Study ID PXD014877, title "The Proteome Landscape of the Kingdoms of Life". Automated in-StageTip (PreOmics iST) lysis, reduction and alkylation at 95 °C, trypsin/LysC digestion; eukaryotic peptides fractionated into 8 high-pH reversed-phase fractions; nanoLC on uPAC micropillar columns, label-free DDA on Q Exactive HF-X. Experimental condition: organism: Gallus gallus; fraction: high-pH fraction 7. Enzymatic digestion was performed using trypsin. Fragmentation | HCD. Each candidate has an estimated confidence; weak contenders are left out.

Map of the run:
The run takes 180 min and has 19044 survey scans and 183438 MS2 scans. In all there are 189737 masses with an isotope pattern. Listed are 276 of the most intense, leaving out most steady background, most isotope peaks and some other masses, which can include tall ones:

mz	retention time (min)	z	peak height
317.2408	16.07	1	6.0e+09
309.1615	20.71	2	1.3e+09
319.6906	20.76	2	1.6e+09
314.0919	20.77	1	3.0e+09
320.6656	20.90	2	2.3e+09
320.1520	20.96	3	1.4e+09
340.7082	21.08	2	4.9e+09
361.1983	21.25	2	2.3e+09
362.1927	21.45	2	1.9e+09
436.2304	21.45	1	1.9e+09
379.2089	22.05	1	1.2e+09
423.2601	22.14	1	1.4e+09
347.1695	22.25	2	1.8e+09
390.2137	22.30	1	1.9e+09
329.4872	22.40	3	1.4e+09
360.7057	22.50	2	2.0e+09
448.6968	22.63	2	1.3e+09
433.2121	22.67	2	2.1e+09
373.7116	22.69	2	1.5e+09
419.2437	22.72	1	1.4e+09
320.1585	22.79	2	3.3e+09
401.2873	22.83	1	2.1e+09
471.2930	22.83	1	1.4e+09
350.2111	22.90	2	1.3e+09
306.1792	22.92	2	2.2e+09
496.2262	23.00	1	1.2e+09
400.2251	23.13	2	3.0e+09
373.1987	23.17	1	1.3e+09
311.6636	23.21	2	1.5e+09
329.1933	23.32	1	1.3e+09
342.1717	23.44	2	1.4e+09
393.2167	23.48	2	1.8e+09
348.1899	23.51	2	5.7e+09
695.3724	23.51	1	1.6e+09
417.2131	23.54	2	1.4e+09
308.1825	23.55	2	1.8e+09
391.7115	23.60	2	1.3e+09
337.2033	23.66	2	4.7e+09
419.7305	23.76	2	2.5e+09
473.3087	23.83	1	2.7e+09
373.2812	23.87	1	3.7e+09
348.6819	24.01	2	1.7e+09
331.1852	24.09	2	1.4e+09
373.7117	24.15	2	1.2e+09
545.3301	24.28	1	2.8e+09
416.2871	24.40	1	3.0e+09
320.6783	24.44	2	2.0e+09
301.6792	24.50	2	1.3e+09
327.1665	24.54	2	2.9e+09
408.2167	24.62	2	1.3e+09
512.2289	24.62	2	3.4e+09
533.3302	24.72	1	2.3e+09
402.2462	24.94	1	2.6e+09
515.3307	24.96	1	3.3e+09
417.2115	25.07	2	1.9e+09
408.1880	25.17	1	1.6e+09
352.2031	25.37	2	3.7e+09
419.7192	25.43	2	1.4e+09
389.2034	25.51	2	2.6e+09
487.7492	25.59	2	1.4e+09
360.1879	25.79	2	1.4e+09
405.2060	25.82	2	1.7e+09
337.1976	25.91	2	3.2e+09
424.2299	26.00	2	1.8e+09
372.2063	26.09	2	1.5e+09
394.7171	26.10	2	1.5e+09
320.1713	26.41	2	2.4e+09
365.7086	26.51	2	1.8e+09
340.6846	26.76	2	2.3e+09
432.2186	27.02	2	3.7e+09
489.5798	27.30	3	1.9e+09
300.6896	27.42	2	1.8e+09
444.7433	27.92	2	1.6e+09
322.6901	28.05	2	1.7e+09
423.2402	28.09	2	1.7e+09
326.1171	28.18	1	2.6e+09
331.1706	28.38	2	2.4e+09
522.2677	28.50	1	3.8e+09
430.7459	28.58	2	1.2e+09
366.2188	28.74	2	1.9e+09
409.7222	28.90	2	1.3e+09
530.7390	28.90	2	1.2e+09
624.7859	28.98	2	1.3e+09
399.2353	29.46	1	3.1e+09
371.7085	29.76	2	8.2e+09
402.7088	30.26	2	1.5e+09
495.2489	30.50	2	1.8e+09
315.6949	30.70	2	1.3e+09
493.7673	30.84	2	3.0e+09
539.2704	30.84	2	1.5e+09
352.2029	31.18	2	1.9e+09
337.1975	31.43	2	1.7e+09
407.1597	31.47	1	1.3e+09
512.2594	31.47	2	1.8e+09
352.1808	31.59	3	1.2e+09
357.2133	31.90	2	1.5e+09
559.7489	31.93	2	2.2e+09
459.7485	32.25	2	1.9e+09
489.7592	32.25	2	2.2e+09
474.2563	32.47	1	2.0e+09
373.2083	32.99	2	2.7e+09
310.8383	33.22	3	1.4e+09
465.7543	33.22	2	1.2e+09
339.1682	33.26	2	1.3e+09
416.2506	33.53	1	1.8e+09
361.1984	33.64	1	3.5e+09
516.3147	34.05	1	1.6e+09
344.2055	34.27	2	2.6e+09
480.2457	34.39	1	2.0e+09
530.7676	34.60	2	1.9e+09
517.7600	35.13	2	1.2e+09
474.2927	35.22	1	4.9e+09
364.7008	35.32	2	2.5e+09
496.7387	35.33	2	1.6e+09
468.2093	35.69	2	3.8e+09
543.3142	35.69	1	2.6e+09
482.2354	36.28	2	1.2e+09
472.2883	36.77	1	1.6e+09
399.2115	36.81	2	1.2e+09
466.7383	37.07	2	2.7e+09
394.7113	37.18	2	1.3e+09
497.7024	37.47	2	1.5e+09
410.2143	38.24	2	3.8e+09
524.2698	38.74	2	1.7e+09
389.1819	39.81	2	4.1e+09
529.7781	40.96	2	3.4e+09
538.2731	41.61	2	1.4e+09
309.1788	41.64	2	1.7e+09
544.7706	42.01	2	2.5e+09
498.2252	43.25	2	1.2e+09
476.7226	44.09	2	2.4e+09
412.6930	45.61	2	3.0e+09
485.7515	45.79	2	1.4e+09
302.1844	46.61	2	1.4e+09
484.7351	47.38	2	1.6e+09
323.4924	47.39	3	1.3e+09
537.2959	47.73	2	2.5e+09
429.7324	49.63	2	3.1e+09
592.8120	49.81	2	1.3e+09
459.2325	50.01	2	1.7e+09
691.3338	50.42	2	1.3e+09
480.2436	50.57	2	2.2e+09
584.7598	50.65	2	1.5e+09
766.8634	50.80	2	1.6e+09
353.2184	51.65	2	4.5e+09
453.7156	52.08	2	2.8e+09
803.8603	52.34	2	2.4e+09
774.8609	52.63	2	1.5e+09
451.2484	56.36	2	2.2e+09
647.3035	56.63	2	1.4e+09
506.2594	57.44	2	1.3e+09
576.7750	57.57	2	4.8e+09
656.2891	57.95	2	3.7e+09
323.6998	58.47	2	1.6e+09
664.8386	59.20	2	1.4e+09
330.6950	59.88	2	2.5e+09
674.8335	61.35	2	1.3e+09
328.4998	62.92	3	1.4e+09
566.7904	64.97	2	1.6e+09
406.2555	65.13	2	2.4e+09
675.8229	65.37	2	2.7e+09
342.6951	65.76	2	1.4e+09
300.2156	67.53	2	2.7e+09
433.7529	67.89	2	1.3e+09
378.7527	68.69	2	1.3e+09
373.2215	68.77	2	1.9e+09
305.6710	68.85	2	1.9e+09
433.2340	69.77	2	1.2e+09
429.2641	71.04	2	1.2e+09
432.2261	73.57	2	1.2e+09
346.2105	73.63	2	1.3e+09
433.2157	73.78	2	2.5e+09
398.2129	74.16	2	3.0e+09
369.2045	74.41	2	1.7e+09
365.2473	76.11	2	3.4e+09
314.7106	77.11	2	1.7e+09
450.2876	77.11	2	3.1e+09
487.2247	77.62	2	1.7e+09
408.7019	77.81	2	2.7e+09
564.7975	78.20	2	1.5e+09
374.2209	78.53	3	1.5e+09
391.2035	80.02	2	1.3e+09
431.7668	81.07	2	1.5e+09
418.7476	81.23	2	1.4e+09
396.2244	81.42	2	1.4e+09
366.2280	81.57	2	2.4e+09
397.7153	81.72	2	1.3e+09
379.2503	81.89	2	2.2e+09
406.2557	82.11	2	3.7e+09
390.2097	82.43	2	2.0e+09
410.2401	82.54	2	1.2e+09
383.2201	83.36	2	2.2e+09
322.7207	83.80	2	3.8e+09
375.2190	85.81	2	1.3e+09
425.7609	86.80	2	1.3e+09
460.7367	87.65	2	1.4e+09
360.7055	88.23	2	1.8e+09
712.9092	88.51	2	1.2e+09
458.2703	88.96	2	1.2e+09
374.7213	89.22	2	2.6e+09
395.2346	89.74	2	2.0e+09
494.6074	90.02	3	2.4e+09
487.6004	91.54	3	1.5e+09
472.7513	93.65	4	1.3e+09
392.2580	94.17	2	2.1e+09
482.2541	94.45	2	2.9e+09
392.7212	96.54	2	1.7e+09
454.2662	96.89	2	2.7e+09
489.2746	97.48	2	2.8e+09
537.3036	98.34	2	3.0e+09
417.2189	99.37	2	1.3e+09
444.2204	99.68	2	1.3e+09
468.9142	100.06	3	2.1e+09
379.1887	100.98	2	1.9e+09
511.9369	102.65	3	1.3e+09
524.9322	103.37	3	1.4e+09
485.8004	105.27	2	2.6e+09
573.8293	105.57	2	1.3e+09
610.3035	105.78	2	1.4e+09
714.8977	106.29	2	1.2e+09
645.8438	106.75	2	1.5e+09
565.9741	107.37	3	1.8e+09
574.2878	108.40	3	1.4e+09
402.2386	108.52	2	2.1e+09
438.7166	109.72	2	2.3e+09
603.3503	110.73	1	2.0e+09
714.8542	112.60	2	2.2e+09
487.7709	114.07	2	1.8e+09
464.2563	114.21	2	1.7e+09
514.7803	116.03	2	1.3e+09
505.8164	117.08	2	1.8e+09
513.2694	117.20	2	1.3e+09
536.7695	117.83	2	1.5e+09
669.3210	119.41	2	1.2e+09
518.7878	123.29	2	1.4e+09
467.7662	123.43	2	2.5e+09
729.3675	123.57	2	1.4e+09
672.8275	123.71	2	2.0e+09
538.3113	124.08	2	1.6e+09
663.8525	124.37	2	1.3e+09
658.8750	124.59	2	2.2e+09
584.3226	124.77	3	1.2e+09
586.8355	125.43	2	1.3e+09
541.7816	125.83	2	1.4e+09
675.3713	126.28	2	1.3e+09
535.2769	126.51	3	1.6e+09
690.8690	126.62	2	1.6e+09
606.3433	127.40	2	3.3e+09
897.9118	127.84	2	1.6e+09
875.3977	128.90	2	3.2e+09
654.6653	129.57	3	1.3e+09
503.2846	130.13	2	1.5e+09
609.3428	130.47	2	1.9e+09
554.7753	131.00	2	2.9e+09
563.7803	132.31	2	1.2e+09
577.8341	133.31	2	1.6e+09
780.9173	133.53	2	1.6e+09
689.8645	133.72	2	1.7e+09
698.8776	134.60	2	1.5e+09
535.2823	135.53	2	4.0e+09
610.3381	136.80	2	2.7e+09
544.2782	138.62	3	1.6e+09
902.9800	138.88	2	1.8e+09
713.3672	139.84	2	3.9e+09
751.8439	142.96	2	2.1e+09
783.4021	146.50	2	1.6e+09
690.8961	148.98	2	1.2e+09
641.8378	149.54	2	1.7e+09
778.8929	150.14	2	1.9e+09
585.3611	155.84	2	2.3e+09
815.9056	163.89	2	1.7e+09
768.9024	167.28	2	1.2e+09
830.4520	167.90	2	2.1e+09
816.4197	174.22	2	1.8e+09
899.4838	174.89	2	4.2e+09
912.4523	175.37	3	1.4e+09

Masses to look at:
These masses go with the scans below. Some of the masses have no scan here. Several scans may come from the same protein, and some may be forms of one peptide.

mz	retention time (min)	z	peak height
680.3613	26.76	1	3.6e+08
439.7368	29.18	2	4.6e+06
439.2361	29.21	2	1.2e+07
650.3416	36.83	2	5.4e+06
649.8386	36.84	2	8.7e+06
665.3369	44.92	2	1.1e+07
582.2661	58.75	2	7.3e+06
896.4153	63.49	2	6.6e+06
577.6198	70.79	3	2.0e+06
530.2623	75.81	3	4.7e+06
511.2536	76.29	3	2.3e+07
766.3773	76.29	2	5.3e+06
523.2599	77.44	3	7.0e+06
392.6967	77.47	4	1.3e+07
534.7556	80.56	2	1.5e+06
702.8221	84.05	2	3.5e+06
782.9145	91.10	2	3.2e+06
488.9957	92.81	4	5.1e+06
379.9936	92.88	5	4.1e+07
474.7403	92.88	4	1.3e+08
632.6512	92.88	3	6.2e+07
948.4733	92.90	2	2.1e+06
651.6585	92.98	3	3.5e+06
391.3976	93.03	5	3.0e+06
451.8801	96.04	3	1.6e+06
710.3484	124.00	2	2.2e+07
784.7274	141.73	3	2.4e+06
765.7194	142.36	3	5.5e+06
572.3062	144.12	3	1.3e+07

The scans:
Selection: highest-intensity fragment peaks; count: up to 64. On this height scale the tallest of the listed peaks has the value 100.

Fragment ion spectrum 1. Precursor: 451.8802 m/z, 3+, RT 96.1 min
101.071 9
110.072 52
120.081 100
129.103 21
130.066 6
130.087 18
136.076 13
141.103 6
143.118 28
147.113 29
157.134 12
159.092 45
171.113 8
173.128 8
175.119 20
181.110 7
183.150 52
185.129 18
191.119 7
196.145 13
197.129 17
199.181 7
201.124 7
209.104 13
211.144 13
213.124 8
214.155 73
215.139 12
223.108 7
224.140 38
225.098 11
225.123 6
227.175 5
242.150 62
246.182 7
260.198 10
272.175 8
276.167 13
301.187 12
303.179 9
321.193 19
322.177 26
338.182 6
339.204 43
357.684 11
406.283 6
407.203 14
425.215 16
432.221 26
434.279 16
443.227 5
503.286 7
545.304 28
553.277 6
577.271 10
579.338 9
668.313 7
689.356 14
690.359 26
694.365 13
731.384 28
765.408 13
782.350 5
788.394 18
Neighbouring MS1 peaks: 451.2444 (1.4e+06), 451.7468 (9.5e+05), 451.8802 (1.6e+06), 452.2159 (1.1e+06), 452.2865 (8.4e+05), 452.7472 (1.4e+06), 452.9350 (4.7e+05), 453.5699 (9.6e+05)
Candidate: HSLSFNDC[Carbamidomethyl]FVK
Confidence: almost certain, 99%
Other candidates: -
Source protein: Defective pharyngeal development protein 4 (pha-4, Q17381, Caenorhabditis elegans) (or a close relative)
Ions assigned: 120.081 F immonium | 110.072 H immonium | 147.113 y1 | 129.103 y1-H2O | 130.087 y1-NH3 | 197.129 y3(2+) | 425.215 b4 | 407.203 b4-H2O | 225.098 b2 | 668.313 y5 | 246.182 y2 | 553.277 y4 | 338.182 b3 | 782.350 y6

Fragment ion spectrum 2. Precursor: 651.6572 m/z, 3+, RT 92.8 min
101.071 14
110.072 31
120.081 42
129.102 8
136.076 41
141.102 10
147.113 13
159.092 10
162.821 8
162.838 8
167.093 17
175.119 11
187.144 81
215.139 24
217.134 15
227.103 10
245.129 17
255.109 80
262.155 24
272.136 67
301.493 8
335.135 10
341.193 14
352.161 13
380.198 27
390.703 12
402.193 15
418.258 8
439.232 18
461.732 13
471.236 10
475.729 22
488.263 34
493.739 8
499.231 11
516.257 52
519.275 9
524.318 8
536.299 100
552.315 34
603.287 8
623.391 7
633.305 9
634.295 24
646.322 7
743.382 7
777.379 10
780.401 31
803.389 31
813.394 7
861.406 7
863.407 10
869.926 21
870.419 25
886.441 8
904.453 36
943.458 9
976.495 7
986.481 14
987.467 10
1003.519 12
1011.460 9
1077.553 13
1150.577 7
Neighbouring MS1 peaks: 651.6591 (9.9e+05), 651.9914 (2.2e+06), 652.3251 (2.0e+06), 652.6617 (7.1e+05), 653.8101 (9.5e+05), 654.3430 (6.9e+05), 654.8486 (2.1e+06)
Candidate: TLNAHEHFVTSLDFH[Carbamidomethyl]K
Confidence: highly likely, 90%
Other candidates: -
Source protein: Lissencephaly-1 homolog (PAFAH1B1, Q9PTR5)
Ions assigned: 187.144 a2 | 516.257 b9-H2O(2+) | 120.081 F immonium | 904.453 y7 | 488.263 y3 | 110.072 H immonium | 803.389 b7 | 215.139 b2 | 475.729 b8(2+) | 869.926 y14(2+) | 402.193 b7(2+) | 986.481 y8-NH3 | 341.193 y2 | 147.113 y1 | 1003.519 y8 | 471.236 y3-NH3 | 777.379 y12(2+) | 519.275 b5-H2O | 603.287 y4 | 129.102 y1-H2O | 886.441 y7-H2O | 861.406 y14-NH3(2+) | 1150.577 b10

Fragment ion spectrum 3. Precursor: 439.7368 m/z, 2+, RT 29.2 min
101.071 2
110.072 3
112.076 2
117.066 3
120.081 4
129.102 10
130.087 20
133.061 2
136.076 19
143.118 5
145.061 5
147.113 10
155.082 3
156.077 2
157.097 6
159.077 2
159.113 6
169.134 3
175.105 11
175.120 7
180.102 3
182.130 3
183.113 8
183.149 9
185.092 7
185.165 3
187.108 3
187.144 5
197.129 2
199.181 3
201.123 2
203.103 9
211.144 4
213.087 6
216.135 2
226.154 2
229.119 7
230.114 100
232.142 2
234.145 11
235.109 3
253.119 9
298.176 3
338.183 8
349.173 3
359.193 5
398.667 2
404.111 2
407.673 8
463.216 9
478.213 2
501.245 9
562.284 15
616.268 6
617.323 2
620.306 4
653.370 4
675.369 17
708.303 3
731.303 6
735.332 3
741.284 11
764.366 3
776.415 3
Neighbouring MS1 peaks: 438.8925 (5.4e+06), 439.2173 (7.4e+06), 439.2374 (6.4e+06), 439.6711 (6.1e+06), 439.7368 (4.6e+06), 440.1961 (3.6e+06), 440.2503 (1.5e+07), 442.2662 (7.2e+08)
Candidate: TTLVNDSK as its M+1 isotope
Confidence: almost certain, 99%
Other candidates: -
Source protein: Golgin A4 (GOLGA4, A0A8V0Z9P4)
Ions assigned: 130.087 y1-NH3 | 675.369 y6 | 562.284 y5 | 234.145 y2 | 147.113 y1 | 129.102 y1-H2O | 463.216 y4 | 203.103 b2 | 185.092 b2-H2O | 349.173 y3 | 298.176 b3-H2O | 776.415 y7 | 216.135 y2-H2O

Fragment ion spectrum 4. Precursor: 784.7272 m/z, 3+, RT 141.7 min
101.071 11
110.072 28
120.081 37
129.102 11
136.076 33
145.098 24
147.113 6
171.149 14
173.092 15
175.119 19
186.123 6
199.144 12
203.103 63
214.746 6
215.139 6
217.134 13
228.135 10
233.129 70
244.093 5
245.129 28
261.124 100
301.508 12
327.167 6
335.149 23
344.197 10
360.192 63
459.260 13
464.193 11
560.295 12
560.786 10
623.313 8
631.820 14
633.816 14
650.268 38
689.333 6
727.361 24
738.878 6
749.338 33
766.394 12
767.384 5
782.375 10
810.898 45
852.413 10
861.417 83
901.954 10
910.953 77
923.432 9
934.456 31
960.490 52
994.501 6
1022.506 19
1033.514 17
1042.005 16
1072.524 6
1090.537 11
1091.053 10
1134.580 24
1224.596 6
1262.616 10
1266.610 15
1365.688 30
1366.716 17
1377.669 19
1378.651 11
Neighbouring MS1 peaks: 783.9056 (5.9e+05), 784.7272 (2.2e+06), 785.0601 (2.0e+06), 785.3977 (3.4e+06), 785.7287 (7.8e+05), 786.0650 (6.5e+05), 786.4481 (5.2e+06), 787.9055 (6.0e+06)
Candidate: TAPYVVTGSVDQTVK[Carbamidomethyl]VWEC[Carbamidomethyl]R
Confidence: highly likely, 90%
Other candidates: -
Source protein: Lissencephaly-1 homolog (PAFAH1B1, Q9PTR5) (or a close relative)
Ions assigned: 261.124 internal PY | 861.417 y14(2+) | 910.953 y15(2+) | 233.129 internal PY-CO | 360.192 internal PYV | 960.490 y16(2+) | 810.898 y13(2+) | 650.268 y4 | 749.338 y5 | 136.076 Y immonium | 934.456 y6 | 145.098 a2 | 1134.580 y8 | 727.361 y18(3+) | 335.149 y2 | 1377.669 y10 | 175.119 y1 | 1033.514 y7 | 1042.005 y17(2+) | 173.092 b2 | 631.820 y9(2+) | 171.149 internal VV-CO | 459.260 internal PYVV | 199.144 internal VV | 101.071 Q immonium | 464.193 y3 | 1090.537 b11 | 852.413 y14-H2O(2+) | 1262.616 y9 | 901.954 y15-H2O(2+) | 782.375 y12(2+) | 623.313 y9-NH3(2+) | 1072.524 b11-H2O | 689.333 y10(2+) | 738.878 y11(2+) | 244.093 internal DQ

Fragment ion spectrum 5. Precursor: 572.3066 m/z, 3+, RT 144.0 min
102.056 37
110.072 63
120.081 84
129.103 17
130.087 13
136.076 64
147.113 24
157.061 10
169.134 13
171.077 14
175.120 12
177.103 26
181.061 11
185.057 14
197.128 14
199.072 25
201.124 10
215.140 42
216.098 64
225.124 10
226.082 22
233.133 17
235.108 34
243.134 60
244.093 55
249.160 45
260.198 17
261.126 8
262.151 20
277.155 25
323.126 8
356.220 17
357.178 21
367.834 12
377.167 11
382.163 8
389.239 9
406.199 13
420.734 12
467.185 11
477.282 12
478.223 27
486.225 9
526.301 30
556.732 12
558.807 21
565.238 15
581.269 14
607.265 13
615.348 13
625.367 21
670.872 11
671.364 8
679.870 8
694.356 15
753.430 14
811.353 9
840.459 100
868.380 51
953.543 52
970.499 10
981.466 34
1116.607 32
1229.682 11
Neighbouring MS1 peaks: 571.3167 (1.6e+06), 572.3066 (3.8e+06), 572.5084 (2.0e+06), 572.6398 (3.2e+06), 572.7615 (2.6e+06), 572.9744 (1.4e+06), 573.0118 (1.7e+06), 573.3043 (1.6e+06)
Candidate: NELELYISQVHELK
Confidence: almost certain, 99%
Other candidates: -
Source protein: Golgin A4 (GOLGA4, A0A8V0Z9P4)
Ions assigned: 840.459 y7 | 216.098 a2 | 136.076 Y immonium | 110.072 H immonium | 243.134 internal EL | 244.093 b2 | 953.543 y8 | 249.160 internal LY-CO | 215.140 internal EL-CO | 102.056 E immonium | 1116.607 y9 | 526.301 y4 | 277.155 internal LY | 147.113 y1 | 226.082 b2-H2O | 558.807 y9(2+) | 625.367 y5 | 357.178 b3 | 129.103 y1-H2O | 260.198 y2 | 356.220 internal LEL | 753.430 y6 | 615.348 y10(2+) | 130.087 y1-NH3 | 406.199 internal ELY | 477.282 y8(2+) | 420.734 y7(2+) | 670.872 y11-H2O(2+) | 1229.682 y10 | 201.124 internal IS | 225.124 internal EL-H2O | 389.239 y3 | 486.225 b4 | 671.364 y11-NH3(2+) | 679.870 y11(2+)

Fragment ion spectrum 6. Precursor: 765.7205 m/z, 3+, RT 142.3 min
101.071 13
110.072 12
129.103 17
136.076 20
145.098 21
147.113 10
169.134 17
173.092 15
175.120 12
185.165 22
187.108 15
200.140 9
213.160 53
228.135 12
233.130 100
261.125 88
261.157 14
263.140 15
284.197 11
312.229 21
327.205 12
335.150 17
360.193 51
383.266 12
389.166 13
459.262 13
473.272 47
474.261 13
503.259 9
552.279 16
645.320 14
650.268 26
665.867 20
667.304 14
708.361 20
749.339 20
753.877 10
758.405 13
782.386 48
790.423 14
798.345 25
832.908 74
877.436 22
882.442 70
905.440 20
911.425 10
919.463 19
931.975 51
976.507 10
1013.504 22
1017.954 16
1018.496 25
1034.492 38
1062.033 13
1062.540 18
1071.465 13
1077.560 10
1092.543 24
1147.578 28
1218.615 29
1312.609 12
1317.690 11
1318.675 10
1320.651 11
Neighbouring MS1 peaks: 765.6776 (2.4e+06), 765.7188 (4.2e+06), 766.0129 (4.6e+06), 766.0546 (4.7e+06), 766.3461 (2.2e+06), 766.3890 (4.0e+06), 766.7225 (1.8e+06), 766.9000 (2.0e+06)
Against scan 4, the neutral mass is about 57.02 Da lighter. Recurring here: that scan's b2, y1, y2, y4 and y5. Moved by the same mass, divided by the ion's charge: that scan's y6 to 877.436, y7 to 976.507, y8 to 1077.560, y10 to 1320.651, y12(2+) to 753.877.
Candidate: TAPYVVTGSVDQTVKVWEC[Carbamidomethyl]R
Confidence: almost certain, 99%
Other candidates: -
Source protein: Lissencephaly-1 homolog (PAFAH1B1, Q9PTR5) (or a close relative)
Ions assigned: 832.908 y14(2+) | 882.442 y15(2+) | 931.975 y16(2+) | 360.193 internal PYV | 782.386 y13(2+) | 1218.615 b12 | 650.268 y4 | 877.436 y6 | 1013.504 y17(2+) | 145.098 a2 | 708.361 y18(3+) | 749.339 y5 | 136.076 Y immonium | 1062.540 y18(2+) 13C | 335.150 y2 | 173.092 b2 | 459.262 internal PYVV | 101.071 Q immonium | 1062.033 y18(2+) | 175.120 y1 | 1320.651 y10 | 976.507 y7 | 1077.560 y8 | 753.877 y12(2+)
Looks chimeric with: GDINLLM[Oxidation]LGDPGTAK, 2+, precursor 765.90. Ions: 147.113 y1 | 473.272 y5 | 645.320 y7 | 758.405 y8 | 905.440 y9

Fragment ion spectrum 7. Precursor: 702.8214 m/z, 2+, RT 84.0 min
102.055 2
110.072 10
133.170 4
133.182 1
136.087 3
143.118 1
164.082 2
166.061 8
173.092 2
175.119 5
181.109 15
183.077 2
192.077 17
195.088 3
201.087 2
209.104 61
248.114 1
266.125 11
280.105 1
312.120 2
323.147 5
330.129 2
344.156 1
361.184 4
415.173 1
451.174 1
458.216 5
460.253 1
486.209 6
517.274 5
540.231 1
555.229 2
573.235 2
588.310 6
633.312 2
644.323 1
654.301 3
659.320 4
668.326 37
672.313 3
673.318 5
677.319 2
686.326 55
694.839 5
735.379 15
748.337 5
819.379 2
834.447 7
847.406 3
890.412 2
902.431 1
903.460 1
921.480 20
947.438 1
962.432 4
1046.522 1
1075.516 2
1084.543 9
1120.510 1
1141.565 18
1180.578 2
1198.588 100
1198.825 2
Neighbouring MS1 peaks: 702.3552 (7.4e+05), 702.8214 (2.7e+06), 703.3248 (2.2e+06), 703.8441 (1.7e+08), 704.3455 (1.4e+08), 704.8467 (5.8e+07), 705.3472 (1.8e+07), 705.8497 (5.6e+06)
Candidate: EAELDVN[Deamidated]EELDK
Confidence: about even, 60%
Other candidates: -
Source protein: Lissencephaly-1 homolog (PAFAH1B1, Q9PTR5), if the peptide is right
Ions assigned: 748.337 y6 | 962.432 y8 | 847.406 y7 | 183.077 b2-H2O | 201.087 b2 | 312.120 b3-H2O | 1075.516 y9 | 330.129 b3 | 173.092 a2 | 633.312 y5 | 102.055 a1 | 540.231 b5-H2O

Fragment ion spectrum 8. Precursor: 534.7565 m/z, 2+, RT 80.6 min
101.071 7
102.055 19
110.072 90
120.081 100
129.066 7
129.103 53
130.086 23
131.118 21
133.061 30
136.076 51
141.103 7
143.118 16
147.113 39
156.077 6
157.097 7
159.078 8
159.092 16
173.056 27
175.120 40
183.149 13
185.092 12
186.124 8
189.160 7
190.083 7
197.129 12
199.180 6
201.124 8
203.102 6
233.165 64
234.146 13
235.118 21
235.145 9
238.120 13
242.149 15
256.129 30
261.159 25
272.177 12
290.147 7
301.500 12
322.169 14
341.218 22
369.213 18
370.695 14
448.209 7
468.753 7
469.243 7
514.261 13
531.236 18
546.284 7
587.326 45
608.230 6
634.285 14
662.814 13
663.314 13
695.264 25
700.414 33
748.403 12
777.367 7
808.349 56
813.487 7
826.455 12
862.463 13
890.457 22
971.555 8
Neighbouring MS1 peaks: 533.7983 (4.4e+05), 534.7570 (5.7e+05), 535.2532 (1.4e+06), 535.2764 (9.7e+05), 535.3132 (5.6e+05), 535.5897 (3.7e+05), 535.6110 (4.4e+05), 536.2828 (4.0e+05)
Candidate: FILSC[Carbamidomethyl]ADDK
Confidence: highly likely, 85%
Other candidates: -
Source protein: Lissencephaly-1 homolog (PAFAH1B1, Q9PTR5)
Ions assigned: 120.081 F immonium | 233.165 a2 | 808.349 y7 | 129.103 y1-H2O | 147.113 y1 | 695.264 y6 | 261.159 b2 | 130.086 y1-NH3 | 448.209 y4 | 608.230 y5

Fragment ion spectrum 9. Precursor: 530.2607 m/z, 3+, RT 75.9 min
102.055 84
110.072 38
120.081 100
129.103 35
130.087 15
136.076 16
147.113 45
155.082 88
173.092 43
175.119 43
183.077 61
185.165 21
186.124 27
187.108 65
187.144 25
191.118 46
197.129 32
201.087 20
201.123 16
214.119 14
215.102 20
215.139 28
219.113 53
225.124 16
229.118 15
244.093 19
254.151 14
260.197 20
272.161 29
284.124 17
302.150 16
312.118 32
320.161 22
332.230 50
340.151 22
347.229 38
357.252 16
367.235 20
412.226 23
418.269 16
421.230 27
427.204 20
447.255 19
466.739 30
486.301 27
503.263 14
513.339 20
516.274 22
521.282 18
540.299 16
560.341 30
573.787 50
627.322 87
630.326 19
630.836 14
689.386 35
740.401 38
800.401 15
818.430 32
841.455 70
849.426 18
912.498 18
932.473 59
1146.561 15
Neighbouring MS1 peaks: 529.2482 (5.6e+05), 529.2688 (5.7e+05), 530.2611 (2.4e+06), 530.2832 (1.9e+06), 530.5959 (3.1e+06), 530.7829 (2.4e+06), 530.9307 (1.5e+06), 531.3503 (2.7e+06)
Candidate: EAELDVNEELDK[Carbamidomethyl]K
Confidence: highly likely, 90%
Other candidates: -
Source protein: Lissencephaly-1 homolog (PAFAH1B1, Q9PTR5)
Ions assigned: 102.055 a1 | 183.077 b2-H2O | 932.473 y7 | 573.787 y9(2+) | 332.230 y2 | 147.113 y1 | 173.092 a2 | 129.103 y1-H2O | 689.386 y5 | 818.430 y6 | 312.118 b3-H2O | 560.341 y4 | 466.739 y7(2+) | 272.161 y4-NH3(2+) | 516.274 y8(2+) | 201.087 b2 | 630.326 y10(2+) | 447.255 y3 | 1146.561 y9 | 130.087 y1-NH3

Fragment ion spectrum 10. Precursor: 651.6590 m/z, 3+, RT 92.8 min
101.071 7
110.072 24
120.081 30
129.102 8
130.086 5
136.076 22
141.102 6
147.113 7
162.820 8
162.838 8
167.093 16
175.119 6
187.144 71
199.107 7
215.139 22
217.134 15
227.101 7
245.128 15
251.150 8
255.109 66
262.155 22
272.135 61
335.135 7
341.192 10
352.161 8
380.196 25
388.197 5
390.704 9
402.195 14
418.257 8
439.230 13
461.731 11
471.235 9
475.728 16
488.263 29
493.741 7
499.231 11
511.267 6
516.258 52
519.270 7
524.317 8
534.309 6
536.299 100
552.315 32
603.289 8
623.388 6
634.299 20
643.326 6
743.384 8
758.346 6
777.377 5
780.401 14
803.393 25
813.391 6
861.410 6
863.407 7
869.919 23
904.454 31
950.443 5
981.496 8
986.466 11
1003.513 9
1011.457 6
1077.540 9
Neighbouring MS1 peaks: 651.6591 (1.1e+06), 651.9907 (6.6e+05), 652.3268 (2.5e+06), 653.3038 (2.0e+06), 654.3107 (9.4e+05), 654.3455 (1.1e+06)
Same precursor as scan 2 and at about the same time. Shared peaks include scan 2's y1, y2, y3, y4, y7, y8, y12(2+) and y14(2+).
Candidate: TLNAHEHFVTSLDFH[Carbamidomethyl]K
Confidence: highly likely, 90%
Other candidates: -
Source protein: Lissencephaly-1 homolog (PAFAH1B1, Q9PTR5)
Ions assigned: 187.144 a2 | 516.258 b9-H2O(2+) | 904.454 y7 | 120.081 F immonium | 488.263 y3 | 110.072 H immonium | 869.919 y14(2+) | 215.139 b2 | 475.728 b8(2+) | 402.195 b7(2+) | 341.192 y2 | 471.235 y3-NH3 | 1003.513 y8 | 603.289 y4 | 129.102 y1-H2O | 147.113 y1 | 519.270 b5-H2O | 861.410 y14-NH3(2+) | 950.443 b8 | 777.377 y12(2+) | 130.086 y1-NH3

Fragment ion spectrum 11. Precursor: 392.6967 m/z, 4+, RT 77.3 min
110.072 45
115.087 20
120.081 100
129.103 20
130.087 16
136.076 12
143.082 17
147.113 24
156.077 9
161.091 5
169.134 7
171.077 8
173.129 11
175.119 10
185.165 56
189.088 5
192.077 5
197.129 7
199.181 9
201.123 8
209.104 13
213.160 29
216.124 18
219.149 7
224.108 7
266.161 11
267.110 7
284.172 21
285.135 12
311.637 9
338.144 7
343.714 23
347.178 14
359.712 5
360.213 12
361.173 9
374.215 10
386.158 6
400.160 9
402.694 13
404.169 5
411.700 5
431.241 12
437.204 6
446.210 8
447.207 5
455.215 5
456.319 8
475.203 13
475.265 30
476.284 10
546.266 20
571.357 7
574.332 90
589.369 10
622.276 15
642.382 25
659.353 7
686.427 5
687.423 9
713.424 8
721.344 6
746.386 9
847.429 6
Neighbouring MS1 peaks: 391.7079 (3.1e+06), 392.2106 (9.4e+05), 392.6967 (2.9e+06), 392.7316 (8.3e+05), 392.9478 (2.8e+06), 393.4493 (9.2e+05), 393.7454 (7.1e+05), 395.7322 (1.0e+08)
Candidate: AHEHFVTSLDFHK
Confidence: almost certain, 99%
Other candidates: -
Source protein: Lissencephaly-1 homolog (PAFAH1B1, Q9PTR5) (or a close relative)
Ions assigned: 120.081 F immonium | 110.072 H immonium | 147.113 y1 | 284.172 y2 | 129.103 y1-H2O | 546.266 y4 | 216.124 y3(2+) | 130.087 y1-NH3 | 622.276 b5 | 402.694 b7-H2O(2+) | 209.104 b2 | 475.203 b4 | 431.241 y3 | 266.161 y2-H2O | 361.173 b6(2+) | 400.160 internal DFH | 746.386 y6 | 311.637 b5(2+) | 446.210 b8-H2O(2+) | 338.144 b3 | 659.353 y5 | 847.429 y7 | 721.344 b6 | 386.158 internal HEH-H2O | 447.207 a4 | 455.215 b8(2+) | 411.700 b7(2+) | 404.169 internal HEH

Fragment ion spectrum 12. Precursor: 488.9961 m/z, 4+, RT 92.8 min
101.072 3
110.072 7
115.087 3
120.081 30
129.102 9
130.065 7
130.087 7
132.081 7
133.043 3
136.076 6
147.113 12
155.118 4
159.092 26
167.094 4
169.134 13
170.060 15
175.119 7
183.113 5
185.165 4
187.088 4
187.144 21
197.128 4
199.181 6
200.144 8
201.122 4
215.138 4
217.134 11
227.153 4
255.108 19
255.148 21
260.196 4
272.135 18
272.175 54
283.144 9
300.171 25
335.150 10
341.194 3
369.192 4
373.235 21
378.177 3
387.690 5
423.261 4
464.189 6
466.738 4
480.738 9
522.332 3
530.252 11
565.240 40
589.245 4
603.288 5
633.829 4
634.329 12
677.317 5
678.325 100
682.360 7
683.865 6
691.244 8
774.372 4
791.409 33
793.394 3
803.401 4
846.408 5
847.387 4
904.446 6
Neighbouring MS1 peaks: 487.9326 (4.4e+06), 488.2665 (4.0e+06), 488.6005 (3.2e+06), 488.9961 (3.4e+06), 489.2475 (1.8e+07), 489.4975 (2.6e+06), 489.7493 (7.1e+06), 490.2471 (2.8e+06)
Candidate: TLNAHEHFVTSLDFH[Carbamidomethyl]K
Confidence: about even, 40%
Other candidates: -
Source protein: Lissencephaly-1 homolog (PAFAH1B1, Q9PTR5), if the peptide is right
Ions assigned: 120.081 F immonium | 187.144 a2 | 147.113 y1 | 129.102 y1-H2O | 110.072 H immonium | 130.087 y1-NH3 | 904.446 y7 | 603.288 y4 | 803.401 y6 | 197.128 b2-H2O | 215.138 b2 | 341.194 y2

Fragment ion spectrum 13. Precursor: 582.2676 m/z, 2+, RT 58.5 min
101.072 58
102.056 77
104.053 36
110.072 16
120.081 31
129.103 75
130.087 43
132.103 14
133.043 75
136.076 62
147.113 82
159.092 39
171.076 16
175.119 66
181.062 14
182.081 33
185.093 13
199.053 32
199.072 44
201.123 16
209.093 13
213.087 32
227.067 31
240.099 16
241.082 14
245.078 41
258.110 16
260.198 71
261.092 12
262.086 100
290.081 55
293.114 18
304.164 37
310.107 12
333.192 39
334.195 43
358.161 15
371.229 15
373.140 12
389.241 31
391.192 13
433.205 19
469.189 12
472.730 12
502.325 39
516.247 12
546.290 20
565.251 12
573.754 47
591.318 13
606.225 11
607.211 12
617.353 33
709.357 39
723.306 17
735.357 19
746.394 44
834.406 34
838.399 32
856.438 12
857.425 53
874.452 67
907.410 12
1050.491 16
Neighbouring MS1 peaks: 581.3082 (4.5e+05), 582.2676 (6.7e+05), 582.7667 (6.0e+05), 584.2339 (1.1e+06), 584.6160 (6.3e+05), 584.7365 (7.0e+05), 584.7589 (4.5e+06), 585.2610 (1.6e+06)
Candidate: C[Carbamidomethyl]EQEDIELK
Confidence: almost certain, 99%
Other candidates: -
Source protein: Golgin A4 (GOLGA4, A0A8V0Z9P4)
Ions assigned: 262.086 a2 | 147.113 y1 | 102.056 E immonium | 133.043 a1 | 129.103 y1-H2O | 260.198 y2 | 874.452 y7 | 101.072 Q immonium | 290.081 b2 | 857.425 y7-NH3 | 573.754 prec-NH3(2+) | 746.394 y6 | 130.087 y1-NH3 | 502.325 y4 | 617.353 y5 | 389.241 y3 | 371.229 y3-H2O | 358.161 internal EDI | 856.438 y7-H2O

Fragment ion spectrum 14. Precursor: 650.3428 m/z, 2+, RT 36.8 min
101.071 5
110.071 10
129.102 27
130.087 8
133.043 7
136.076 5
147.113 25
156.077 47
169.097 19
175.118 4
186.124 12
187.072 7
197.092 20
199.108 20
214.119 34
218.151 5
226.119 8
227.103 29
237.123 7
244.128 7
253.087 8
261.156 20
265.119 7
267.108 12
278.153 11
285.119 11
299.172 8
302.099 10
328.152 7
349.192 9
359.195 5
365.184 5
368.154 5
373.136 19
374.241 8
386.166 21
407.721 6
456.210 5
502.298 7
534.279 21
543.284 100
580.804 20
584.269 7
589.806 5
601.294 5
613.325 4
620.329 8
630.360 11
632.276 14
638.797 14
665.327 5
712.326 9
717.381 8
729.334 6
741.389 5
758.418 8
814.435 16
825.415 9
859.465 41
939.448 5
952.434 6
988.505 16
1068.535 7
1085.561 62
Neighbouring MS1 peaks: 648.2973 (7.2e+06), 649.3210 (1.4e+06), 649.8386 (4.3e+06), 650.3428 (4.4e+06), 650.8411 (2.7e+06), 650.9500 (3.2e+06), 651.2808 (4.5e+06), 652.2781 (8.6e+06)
Candidate: VNPETQQQLNK as its M+1 isotope
Confidence: almost certain, 99%
Other candidates: -
Source protein: Cyclin dependent kinase 13 (CDK13, A0A8V0Z3K4)
Ions assigned: 543.284 y9(2+) | 1085.561 y9 | 859.465 y7 | 214.119 b2 | 227.103 internal PE | 129.102 y1-H2O | 147.113 y1 | 534.279 y9-H2O(2+) | 261.156 y2 | 197.092 b2-NH3 | 199.108 internal PE-CO | 988.505 y8 | 186.124 a2 | 630.360 y5 | 712.326 internal PETQQQ | 374.241 y3 | 130.087 y1-NH3 | 758.418 y6 | 244.128 y2-NH3 | 584.269 internal PETQQ | 502.298 y4 | 1068.535 y9-NH3 | 328.152 internal PET | 741.389 y6-NH3 | 456.210 internal PETQ | 101.071 Q immonium

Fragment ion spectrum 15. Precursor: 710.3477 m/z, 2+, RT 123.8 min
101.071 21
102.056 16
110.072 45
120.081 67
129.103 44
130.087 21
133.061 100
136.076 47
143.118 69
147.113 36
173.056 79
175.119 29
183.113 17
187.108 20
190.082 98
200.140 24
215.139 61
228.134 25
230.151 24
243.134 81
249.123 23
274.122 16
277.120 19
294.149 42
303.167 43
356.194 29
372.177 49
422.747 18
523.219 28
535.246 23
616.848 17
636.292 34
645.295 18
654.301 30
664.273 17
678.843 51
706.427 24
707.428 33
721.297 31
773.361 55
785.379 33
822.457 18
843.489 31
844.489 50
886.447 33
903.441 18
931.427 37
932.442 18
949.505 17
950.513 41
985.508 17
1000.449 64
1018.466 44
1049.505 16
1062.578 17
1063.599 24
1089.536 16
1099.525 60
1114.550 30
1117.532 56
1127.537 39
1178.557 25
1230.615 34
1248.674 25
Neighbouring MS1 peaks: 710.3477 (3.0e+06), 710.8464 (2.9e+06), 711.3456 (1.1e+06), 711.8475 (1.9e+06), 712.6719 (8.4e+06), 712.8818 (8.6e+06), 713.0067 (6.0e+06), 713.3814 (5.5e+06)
Candidate: FEYSHGPISVLGN
Confidence: almost certain, 99%
Other candidates: -
Source protein: Cyclin dependent kinase 13 (CDK13, A0A8V0Z3K4)
Ions assigned: 133.061 y1 | 190.082 y2 | 173.056 y2-NH3 | 120.081 F immonium | 1000.449 b9-H2O | 1099.525 b10-H2O | 1117.532 b10 | 136.076 Y immonium | 110.072 H immonium | 1018.466 b9 | 303.167 y3 | 931.427 b8 | 1230.615 b11 | 721.297 b6 | 249.123 a2 | 277.120 b2 | 903.441 a8 | 664.273 b5 | 1089.536 a10 | 102.056 E immonium

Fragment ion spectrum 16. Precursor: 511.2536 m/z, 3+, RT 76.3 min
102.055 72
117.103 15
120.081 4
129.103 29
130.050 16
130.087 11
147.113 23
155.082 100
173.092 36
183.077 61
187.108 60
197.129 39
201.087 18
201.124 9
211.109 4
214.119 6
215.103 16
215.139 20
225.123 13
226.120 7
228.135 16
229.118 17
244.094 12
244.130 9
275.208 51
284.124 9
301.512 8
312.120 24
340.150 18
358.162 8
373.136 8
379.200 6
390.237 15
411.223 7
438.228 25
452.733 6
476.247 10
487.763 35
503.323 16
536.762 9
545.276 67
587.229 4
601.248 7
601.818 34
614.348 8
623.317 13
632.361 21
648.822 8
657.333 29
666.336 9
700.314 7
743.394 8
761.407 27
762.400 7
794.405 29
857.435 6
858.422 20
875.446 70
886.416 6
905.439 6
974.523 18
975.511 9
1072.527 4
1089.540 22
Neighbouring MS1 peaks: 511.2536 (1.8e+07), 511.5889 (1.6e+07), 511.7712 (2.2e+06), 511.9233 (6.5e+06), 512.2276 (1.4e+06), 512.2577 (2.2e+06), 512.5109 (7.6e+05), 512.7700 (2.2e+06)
Relative to scan 9, the neutral mass is about 57.02 Da lighter. The peaks in common include that scan's b2 and y1. Moved by the same mass: scan 9's y2 to 275.208, y3 to 390.237, y4 to 503.323, y5 to 632.361, y6 to 761.407.
Candidate: EAELDVNEELDKK
Confidence: almost certain, 99%
Other candidates: -
Source protein: Lissencephaly-1 homolog (PAFAH1B1, Q9PTR5)
Ions assigned: 102.055 a1 | 875.446 y7 | 545.276 y9(2+) | 183.077 b2-H2O | 187.108 y3-NH3(2+) | 275.208 y2 | 173.092 a2 | 487.763 y8(2+) | 601.818 y10(2+) | 129.103 y1-H2O | 657.333 y11-H2O(2+) | 761.407 y6 | 438.228 y7(2+) | 312.120 b3-H2O | 147.113 y1 | 1089.540 y9 | 632.361 y5 | 858.422 y7-NH3 | 340.150 internal ELD-H2O | 974.523 y8 | 201.087 b2 | 229.118 internal LD | 215.103 internal DV | 503.323 y4 | 390.237 y3 | 244.094 internal NE | 130.087 y1-NH3 | 244.130 internal DK | 536.762 y9-NH3(2+) | 666.336 y11(2+) | 201.124 internal LD-CO | 373.136 internal NEE | 358.162 internal ELD | 614.348 y5-H2O | 743.394 y6-H2O | 857.435 y7-H2O | 214.119 internal VN | 1072.527 y9-NH3

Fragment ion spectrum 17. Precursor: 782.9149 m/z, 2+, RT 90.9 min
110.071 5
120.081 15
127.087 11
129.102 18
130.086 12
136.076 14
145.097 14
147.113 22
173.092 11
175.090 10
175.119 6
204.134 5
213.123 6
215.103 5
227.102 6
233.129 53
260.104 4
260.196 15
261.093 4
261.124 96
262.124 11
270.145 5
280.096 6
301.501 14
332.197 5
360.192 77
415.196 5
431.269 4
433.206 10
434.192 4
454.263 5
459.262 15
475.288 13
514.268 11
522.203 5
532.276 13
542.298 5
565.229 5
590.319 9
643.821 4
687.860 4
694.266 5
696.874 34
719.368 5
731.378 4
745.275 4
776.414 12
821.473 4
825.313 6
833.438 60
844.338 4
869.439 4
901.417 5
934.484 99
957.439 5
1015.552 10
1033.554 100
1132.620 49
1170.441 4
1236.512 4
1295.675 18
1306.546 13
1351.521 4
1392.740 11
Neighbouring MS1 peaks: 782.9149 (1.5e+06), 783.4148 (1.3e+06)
Compared with scan 6, this peptide measures about 730.32 Da lighter. Recurring here: scan 6's b2. Moved by the same mass, divided by the ion's charge: that scan's y6 to 147.113 (y1 here), y10 to 590.319 (y5 here), y18(2+) to 696.874 (y13(2+) here).
Candidate: TAPYVVTGSVDQTVK
Confidence: almost certain, 99%
Other candidates: -
Source protein: Lissencephaly-1 homolog (PAFAH1B1, Q9PTR5) (or a close relative)
Ions assigned: 1033.554 y10 | 934.484 y9 | 261.124 internal PY | 360.192 internal PYV | 833.438 y8 | 233.129 internal PY-CO | 1132.620 y11 | 696.874 y13(2+) | 147.113 y1 | 1295.675 y12 | 129.102 y1-H2O | 459.262 internal PYVV | 136.076 Y immonium | 145.097 a2 | 475.288 y4 | 532.276 b5 | 776.414 y7 | 130.086 y1-NH3 | 173.092 b2 | 514.268 b5-H2O | 1392.740 y13 | 433.206 b4 | 1015.552 y10-H2O | 590.319 y5 | 270.145 b3 | 215.103 internal VD | 415.196 b4-H2O | 687.860 y13-H2O(2+)

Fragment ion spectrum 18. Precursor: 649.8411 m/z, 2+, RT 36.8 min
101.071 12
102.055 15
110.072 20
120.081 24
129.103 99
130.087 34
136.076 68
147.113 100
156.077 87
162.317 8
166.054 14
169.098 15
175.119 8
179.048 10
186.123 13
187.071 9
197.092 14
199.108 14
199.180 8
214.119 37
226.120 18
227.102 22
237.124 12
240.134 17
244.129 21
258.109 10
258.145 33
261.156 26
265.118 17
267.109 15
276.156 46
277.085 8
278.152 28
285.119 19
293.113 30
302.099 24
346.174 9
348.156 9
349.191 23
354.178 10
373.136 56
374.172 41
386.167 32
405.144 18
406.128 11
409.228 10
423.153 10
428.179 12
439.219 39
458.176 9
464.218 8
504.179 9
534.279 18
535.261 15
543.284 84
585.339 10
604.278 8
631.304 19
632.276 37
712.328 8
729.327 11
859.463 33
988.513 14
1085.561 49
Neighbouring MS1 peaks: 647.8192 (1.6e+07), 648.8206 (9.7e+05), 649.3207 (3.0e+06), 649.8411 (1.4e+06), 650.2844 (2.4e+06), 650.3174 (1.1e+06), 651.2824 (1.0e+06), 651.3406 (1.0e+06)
Candidate: VNPETQQQLNK
Confidence: almost certain, 99%
Other candidates: -
Source protein: Cyclin dependent kinase 13 (CDK13, A0A8V0Z3K4)
Ions assigned: 147.113 y1 | 129.103 y1-H2O | 543.284 y9(2+) | 1085.561 y9 | 214.119 b2 | 130.087 y1-NH3 | 859.463 y7 | 261.156 y2 | 244.129 y2-NH3 | 534.279 y9-H2O(2+) | 102.055 E immonium | 988.513 y8 | 197.092 b2-NH3 | 186.123 a2 | 101.071 Q immonium | 712.328 internal PETQQQ

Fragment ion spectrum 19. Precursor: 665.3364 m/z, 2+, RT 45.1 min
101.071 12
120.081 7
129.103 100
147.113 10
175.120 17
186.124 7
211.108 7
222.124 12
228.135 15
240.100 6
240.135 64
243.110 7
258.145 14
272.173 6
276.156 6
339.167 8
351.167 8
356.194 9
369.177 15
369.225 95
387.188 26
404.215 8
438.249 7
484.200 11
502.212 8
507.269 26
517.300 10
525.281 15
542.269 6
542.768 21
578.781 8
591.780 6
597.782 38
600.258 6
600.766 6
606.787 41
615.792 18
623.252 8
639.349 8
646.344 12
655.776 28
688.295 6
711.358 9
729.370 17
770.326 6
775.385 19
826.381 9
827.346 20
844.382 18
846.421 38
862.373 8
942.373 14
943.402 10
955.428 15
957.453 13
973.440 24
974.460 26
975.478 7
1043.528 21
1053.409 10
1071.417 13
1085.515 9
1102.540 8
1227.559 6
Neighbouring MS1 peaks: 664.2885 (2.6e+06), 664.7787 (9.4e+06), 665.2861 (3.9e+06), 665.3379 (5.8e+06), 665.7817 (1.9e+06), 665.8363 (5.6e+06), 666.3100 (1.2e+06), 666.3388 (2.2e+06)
Candidate: LNQQAEELQEK
Confidence: almost certain, 99%
Other candidates: -
Source protein: Golgin A4 (GOLGA4, A0A8V0Z9P4)
Ions assigned: 129.103 y1-H2O | 846.421 y7 | 387.188 y3-NH3 | 542.768 y9-H2O(2+) | 775.385 y6 | 228.135 b2 | 258.145 y2-H2O | 957.453 y8-NH3 | 101.071 Q immonium | 646.344 y5 | 517.300 y4 | 147.113 y1 | 356.194 b3 | 1085.515 y9-NH3 | 404.215 y3 | 1102.540 y9 | 339.167 b3-NH3 | 211.108 b2-NH3 | 276.156 y2

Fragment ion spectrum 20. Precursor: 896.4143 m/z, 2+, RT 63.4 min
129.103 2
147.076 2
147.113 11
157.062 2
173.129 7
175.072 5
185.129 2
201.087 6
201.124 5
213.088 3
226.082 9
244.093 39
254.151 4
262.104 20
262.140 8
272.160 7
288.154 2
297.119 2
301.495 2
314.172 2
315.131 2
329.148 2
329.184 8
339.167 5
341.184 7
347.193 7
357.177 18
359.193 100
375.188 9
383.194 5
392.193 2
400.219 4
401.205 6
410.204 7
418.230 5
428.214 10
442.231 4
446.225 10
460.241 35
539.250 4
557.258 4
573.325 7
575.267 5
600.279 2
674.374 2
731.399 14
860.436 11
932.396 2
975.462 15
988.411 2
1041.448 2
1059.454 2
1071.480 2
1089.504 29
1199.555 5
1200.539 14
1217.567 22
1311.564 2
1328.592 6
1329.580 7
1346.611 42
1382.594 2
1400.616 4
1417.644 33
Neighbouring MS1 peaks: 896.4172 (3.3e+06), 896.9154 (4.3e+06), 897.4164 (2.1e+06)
Candidate: SSSLAEQNDEGTLTPDK
Confidence: almost certain, 99%
Other candidates: -
Source protein: Golgin A4 (GOLGA4, A0A8V0Z9P4)
Ions assigned: 359.193 y3 | 1346.611 y12 | 244.093 b3-H2O | 460.241 y4 | 1417.644 y13 | 1089.504 y10 | 1217.567 y11 | 262.104 b3 | 357.177 b4-H2O | 975.462 y9 | 731.399 y7 | 1200.539 y11-NH3 | 147.113 y1 | 860.436 y8 | 446.225 b5 | 428.214 b5-H2O | 375.188 b4 | 262.140 y2 | 272.160 internal SLA | 347.193 a4 | 341.184 y3-H2O | 1329.580 y12-NH3 | 573.325 y5 | 173.129 internal SL-CO | 201.087 internal AE | 1328.592 y12-H2O | 401.205 internal SLAE | 175.072 b2 | 201.124 internal SL | 1199.555 y11-H2O | 575.267 b6 | 418.230 a5 | 557.258 b6-H2O | 442.231 y4-H2O | 254.151 internal SLA-H2O | 1400.616 y13-NH3 | 213.088 internal PD | 329.148 internal AEQ | 185.129 internal LA | 157.062 b2-H2O | 129.103 y1-H2O | 314.172 internal LAE | 932.396 b9 | 147.076 a2 | 600.279 y11-H2O(2+) | 288.154 internal SSL | 674.374 y6

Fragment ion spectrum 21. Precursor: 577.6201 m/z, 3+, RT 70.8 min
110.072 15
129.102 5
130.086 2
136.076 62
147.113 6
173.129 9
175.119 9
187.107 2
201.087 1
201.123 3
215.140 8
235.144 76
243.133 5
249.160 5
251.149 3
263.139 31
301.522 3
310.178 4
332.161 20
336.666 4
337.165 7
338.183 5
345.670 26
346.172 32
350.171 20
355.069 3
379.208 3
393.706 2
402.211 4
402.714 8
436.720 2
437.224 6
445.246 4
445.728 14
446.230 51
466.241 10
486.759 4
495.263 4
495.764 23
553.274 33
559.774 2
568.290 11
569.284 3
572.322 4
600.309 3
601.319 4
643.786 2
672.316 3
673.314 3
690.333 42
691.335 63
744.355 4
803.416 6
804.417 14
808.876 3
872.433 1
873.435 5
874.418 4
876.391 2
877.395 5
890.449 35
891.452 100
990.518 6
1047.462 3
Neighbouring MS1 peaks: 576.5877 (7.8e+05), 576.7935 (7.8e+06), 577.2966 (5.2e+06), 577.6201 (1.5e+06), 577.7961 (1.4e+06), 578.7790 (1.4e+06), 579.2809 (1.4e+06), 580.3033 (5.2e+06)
Candidate: no confident match

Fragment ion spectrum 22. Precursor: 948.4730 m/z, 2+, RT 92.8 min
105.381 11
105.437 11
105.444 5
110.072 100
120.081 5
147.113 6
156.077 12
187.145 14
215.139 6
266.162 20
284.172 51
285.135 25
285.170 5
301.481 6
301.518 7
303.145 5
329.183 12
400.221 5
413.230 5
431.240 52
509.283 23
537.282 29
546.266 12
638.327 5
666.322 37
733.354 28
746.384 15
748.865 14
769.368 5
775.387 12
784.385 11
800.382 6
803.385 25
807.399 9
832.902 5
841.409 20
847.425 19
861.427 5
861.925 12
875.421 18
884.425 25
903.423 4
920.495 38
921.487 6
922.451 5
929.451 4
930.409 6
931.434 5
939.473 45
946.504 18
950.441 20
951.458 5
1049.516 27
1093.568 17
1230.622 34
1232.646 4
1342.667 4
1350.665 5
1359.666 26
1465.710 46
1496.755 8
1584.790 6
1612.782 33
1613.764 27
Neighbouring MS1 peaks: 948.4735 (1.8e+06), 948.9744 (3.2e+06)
Relative to scan 2, this peptide measures about 57.02 Da lighter. Recurring here: that scan's b2, b7 and y1. Shifted by that mass: that scan's y2 to 284.172, y3 to 431.240, y4 to 546.266, y7 to 847.425, y8 to 946.504.
Candidate: TLNAHEHFVTSLDFHK
Confidence: almost certain, 99%
Other candidates: -
Source protein: Lissencephaly-1 homolog (PAFAH1B1, Q9PTR5)
Ions assigned: 110.072 H immonium | 431.240 y3 | 284.172 y2 | 1465.710 b13 | 939.473 prec-H2O(2+) | 666.322 b6 | 1230.622 y10 | 1612.782 b14 | 537.282 b5 | 733.354 b13(2+) | 1049.516 b9 | 1359.666 y11 | 803.385 b7 | 285.135 internal HF | 509.283 a5 | 950.441 b8 | 266.162 y2-H2O | 841.409 y14(2+) | 847.425 y7 | 875.421 b15(2+) | 946.504 y8 | 1093.568 y9 | 746.384 y6 | 748.865 y12(2+) | 187.145 a2 | 775.387 y13-H2O(2+) | 329.183 b3 | 546.266 y4 | 784.385 y13(2+) | 215.139 b2 | 1584.790 a14 | 147.113 y1 | 922.451 a8 | 1350.665 b12 | 413.230 y3-H2O | 120.081 F immonium | 400.221 b4 | 832.902 y14-NH3(2+) | 638.327 a6

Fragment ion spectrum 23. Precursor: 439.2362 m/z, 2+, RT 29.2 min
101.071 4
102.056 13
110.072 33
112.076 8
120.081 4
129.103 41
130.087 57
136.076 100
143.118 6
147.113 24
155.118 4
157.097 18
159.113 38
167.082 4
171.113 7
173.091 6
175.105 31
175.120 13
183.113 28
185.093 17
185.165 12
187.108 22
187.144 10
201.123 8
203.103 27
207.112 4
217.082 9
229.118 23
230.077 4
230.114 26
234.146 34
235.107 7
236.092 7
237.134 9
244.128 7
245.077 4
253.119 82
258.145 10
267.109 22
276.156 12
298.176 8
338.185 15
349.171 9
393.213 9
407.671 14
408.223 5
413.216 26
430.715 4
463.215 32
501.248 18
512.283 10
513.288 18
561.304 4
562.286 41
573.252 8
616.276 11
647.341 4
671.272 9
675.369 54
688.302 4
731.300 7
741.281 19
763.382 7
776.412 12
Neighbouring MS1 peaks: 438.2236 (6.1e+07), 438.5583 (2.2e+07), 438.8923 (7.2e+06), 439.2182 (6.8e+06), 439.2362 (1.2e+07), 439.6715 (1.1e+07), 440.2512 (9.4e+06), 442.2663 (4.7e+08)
Candidate: TTLVNDSK
Confidence: almost certain, 99%
Other candidates: -
Source protein: Golgin A4 (GOLGA4, A0A8V0Z9P4)
Ions assigned: 130.087 y1-NH3 | 675.369 y6 | 129.103 y1-H2O | 562.286 y5 | 234.146 y2 | 463.215 y4 | 175.105 a2 | 203.103 b2 | 147.113 y1 | 185.093 b2-H2O | 338.185 y6(2+) | 776.412 y7 | 349.171 y3 | 298.176 b3-H2O | 430.715 prec-NH3(2+)

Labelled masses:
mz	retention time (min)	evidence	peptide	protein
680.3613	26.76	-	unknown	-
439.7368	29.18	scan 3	TTLVNDSK as its M+1 isotope	GOLGA4
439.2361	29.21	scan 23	TTLVNDSK	GOLGA4
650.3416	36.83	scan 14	VNPETQQQLNK as its M+1 isotope	CDK13
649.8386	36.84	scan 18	VNPETQQQLNK	CDK13
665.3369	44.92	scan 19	LNQQAEELQEK	GOLGA4
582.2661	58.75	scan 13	C[Carbamidomethyl]EQEDIELK	GOLGA4
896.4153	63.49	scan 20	SSSLAEQNDEGTLTPDK	GOLGA4
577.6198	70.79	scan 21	unknown	-
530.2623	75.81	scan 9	EAELDVNEELDK[Carbamidomethyl]K	PAFAH1B1
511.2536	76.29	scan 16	EAELDVNEELDKK	PAFAH1B1
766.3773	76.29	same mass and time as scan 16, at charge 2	EAELDVNEELDKK	PAFAH1B1
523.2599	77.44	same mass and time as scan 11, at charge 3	AHEHFVTSLDFHK	PAFAH1B1 (or a close relative)
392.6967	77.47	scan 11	AHEHFVTSLDFHK	PAFAH1B1 (or a close relative)
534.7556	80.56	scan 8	FILSC[Carbamidomethyl]ADDK	PAFAH1B1
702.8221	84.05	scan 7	EAELDVN[Deamidated]EELDK (uncertain)	PAFAH1B1, if the peptide is right
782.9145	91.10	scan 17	TAPYVVTGSVDQTVK	PAFAH1B1 (or a close relative)
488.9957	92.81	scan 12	TLNAHEHFVTSLDFH[Carbamidomethyl]K (only a guess)	PAFAH1B1, if the peptide is right
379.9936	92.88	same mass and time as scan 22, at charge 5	TLNAHEHFVTSLDFHK	PAFAH1B1
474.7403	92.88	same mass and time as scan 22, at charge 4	TLNAHEHFVTSLDFHK	PAFAH1B1
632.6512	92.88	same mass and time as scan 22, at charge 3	TLNAHEHFVTSLDFHK	PAFAH1B1
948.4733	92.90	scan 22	TLNAHEHFVTSLDFHK	PAFAH1B1
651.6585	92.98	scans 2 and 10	TLNAHEHFVTSLDFH[Carbamidomethyl]K	PAFAH1B1
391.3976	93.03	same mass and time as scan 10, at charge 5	TLNAHEHFVTSLDFH[Carbamidomethyl]K	PAFAH1B1
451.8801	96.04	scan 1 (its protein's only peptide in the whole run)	HSLSFNDC[Carbamidomethyl]FVK	pha-4 (or a close relative) (rests on one peptide)
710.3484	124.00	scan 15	FEYSHGPISVLGN	CDK13
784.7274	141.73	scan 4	TAPYVVTGSVDQTVK[Carbamidomethyl]VWEC[Carbamidomethyl]R	PAFAH1B1 (or a close relative)
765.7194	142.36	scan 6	TAPYVVTGSVDQTVKVWEC[Carbamidomethyl]R	PAFAH1B1 (or a close relative)
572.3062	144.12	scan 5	NELELYISQVHELK	GOLGA4

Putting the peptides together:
- Scans 2, 4, 6, 8, 9, 10, 11, 16, 17 and 22: 6 peptides of Lissencephaly-1 homolog (PAFAH1B1, Q9PTR5). These scans cover residues 34-46, 352-360 and 375-410 of its 410 residues. 3 of the peptides could also come from a close relative. Scans 7 and 12 may belong here too.
- Scans 3, 5, 13, 19, 20 and 23: 5 peptides of Golgin A4 (GOLGA4, A0A8V0Z9P4). These scans cover residues 44-60, 919-932, 1116-1126, 2036-2044 and 2171-2178 of its 2285 residues.
- Scans 14, 15 and 18: 2 peptides of Cyclin dependent kinase 13 (CDK13, A0A8V0Z3K4). These scans cover residues 1099-1109 and 1445-1457 of its 1530 residues.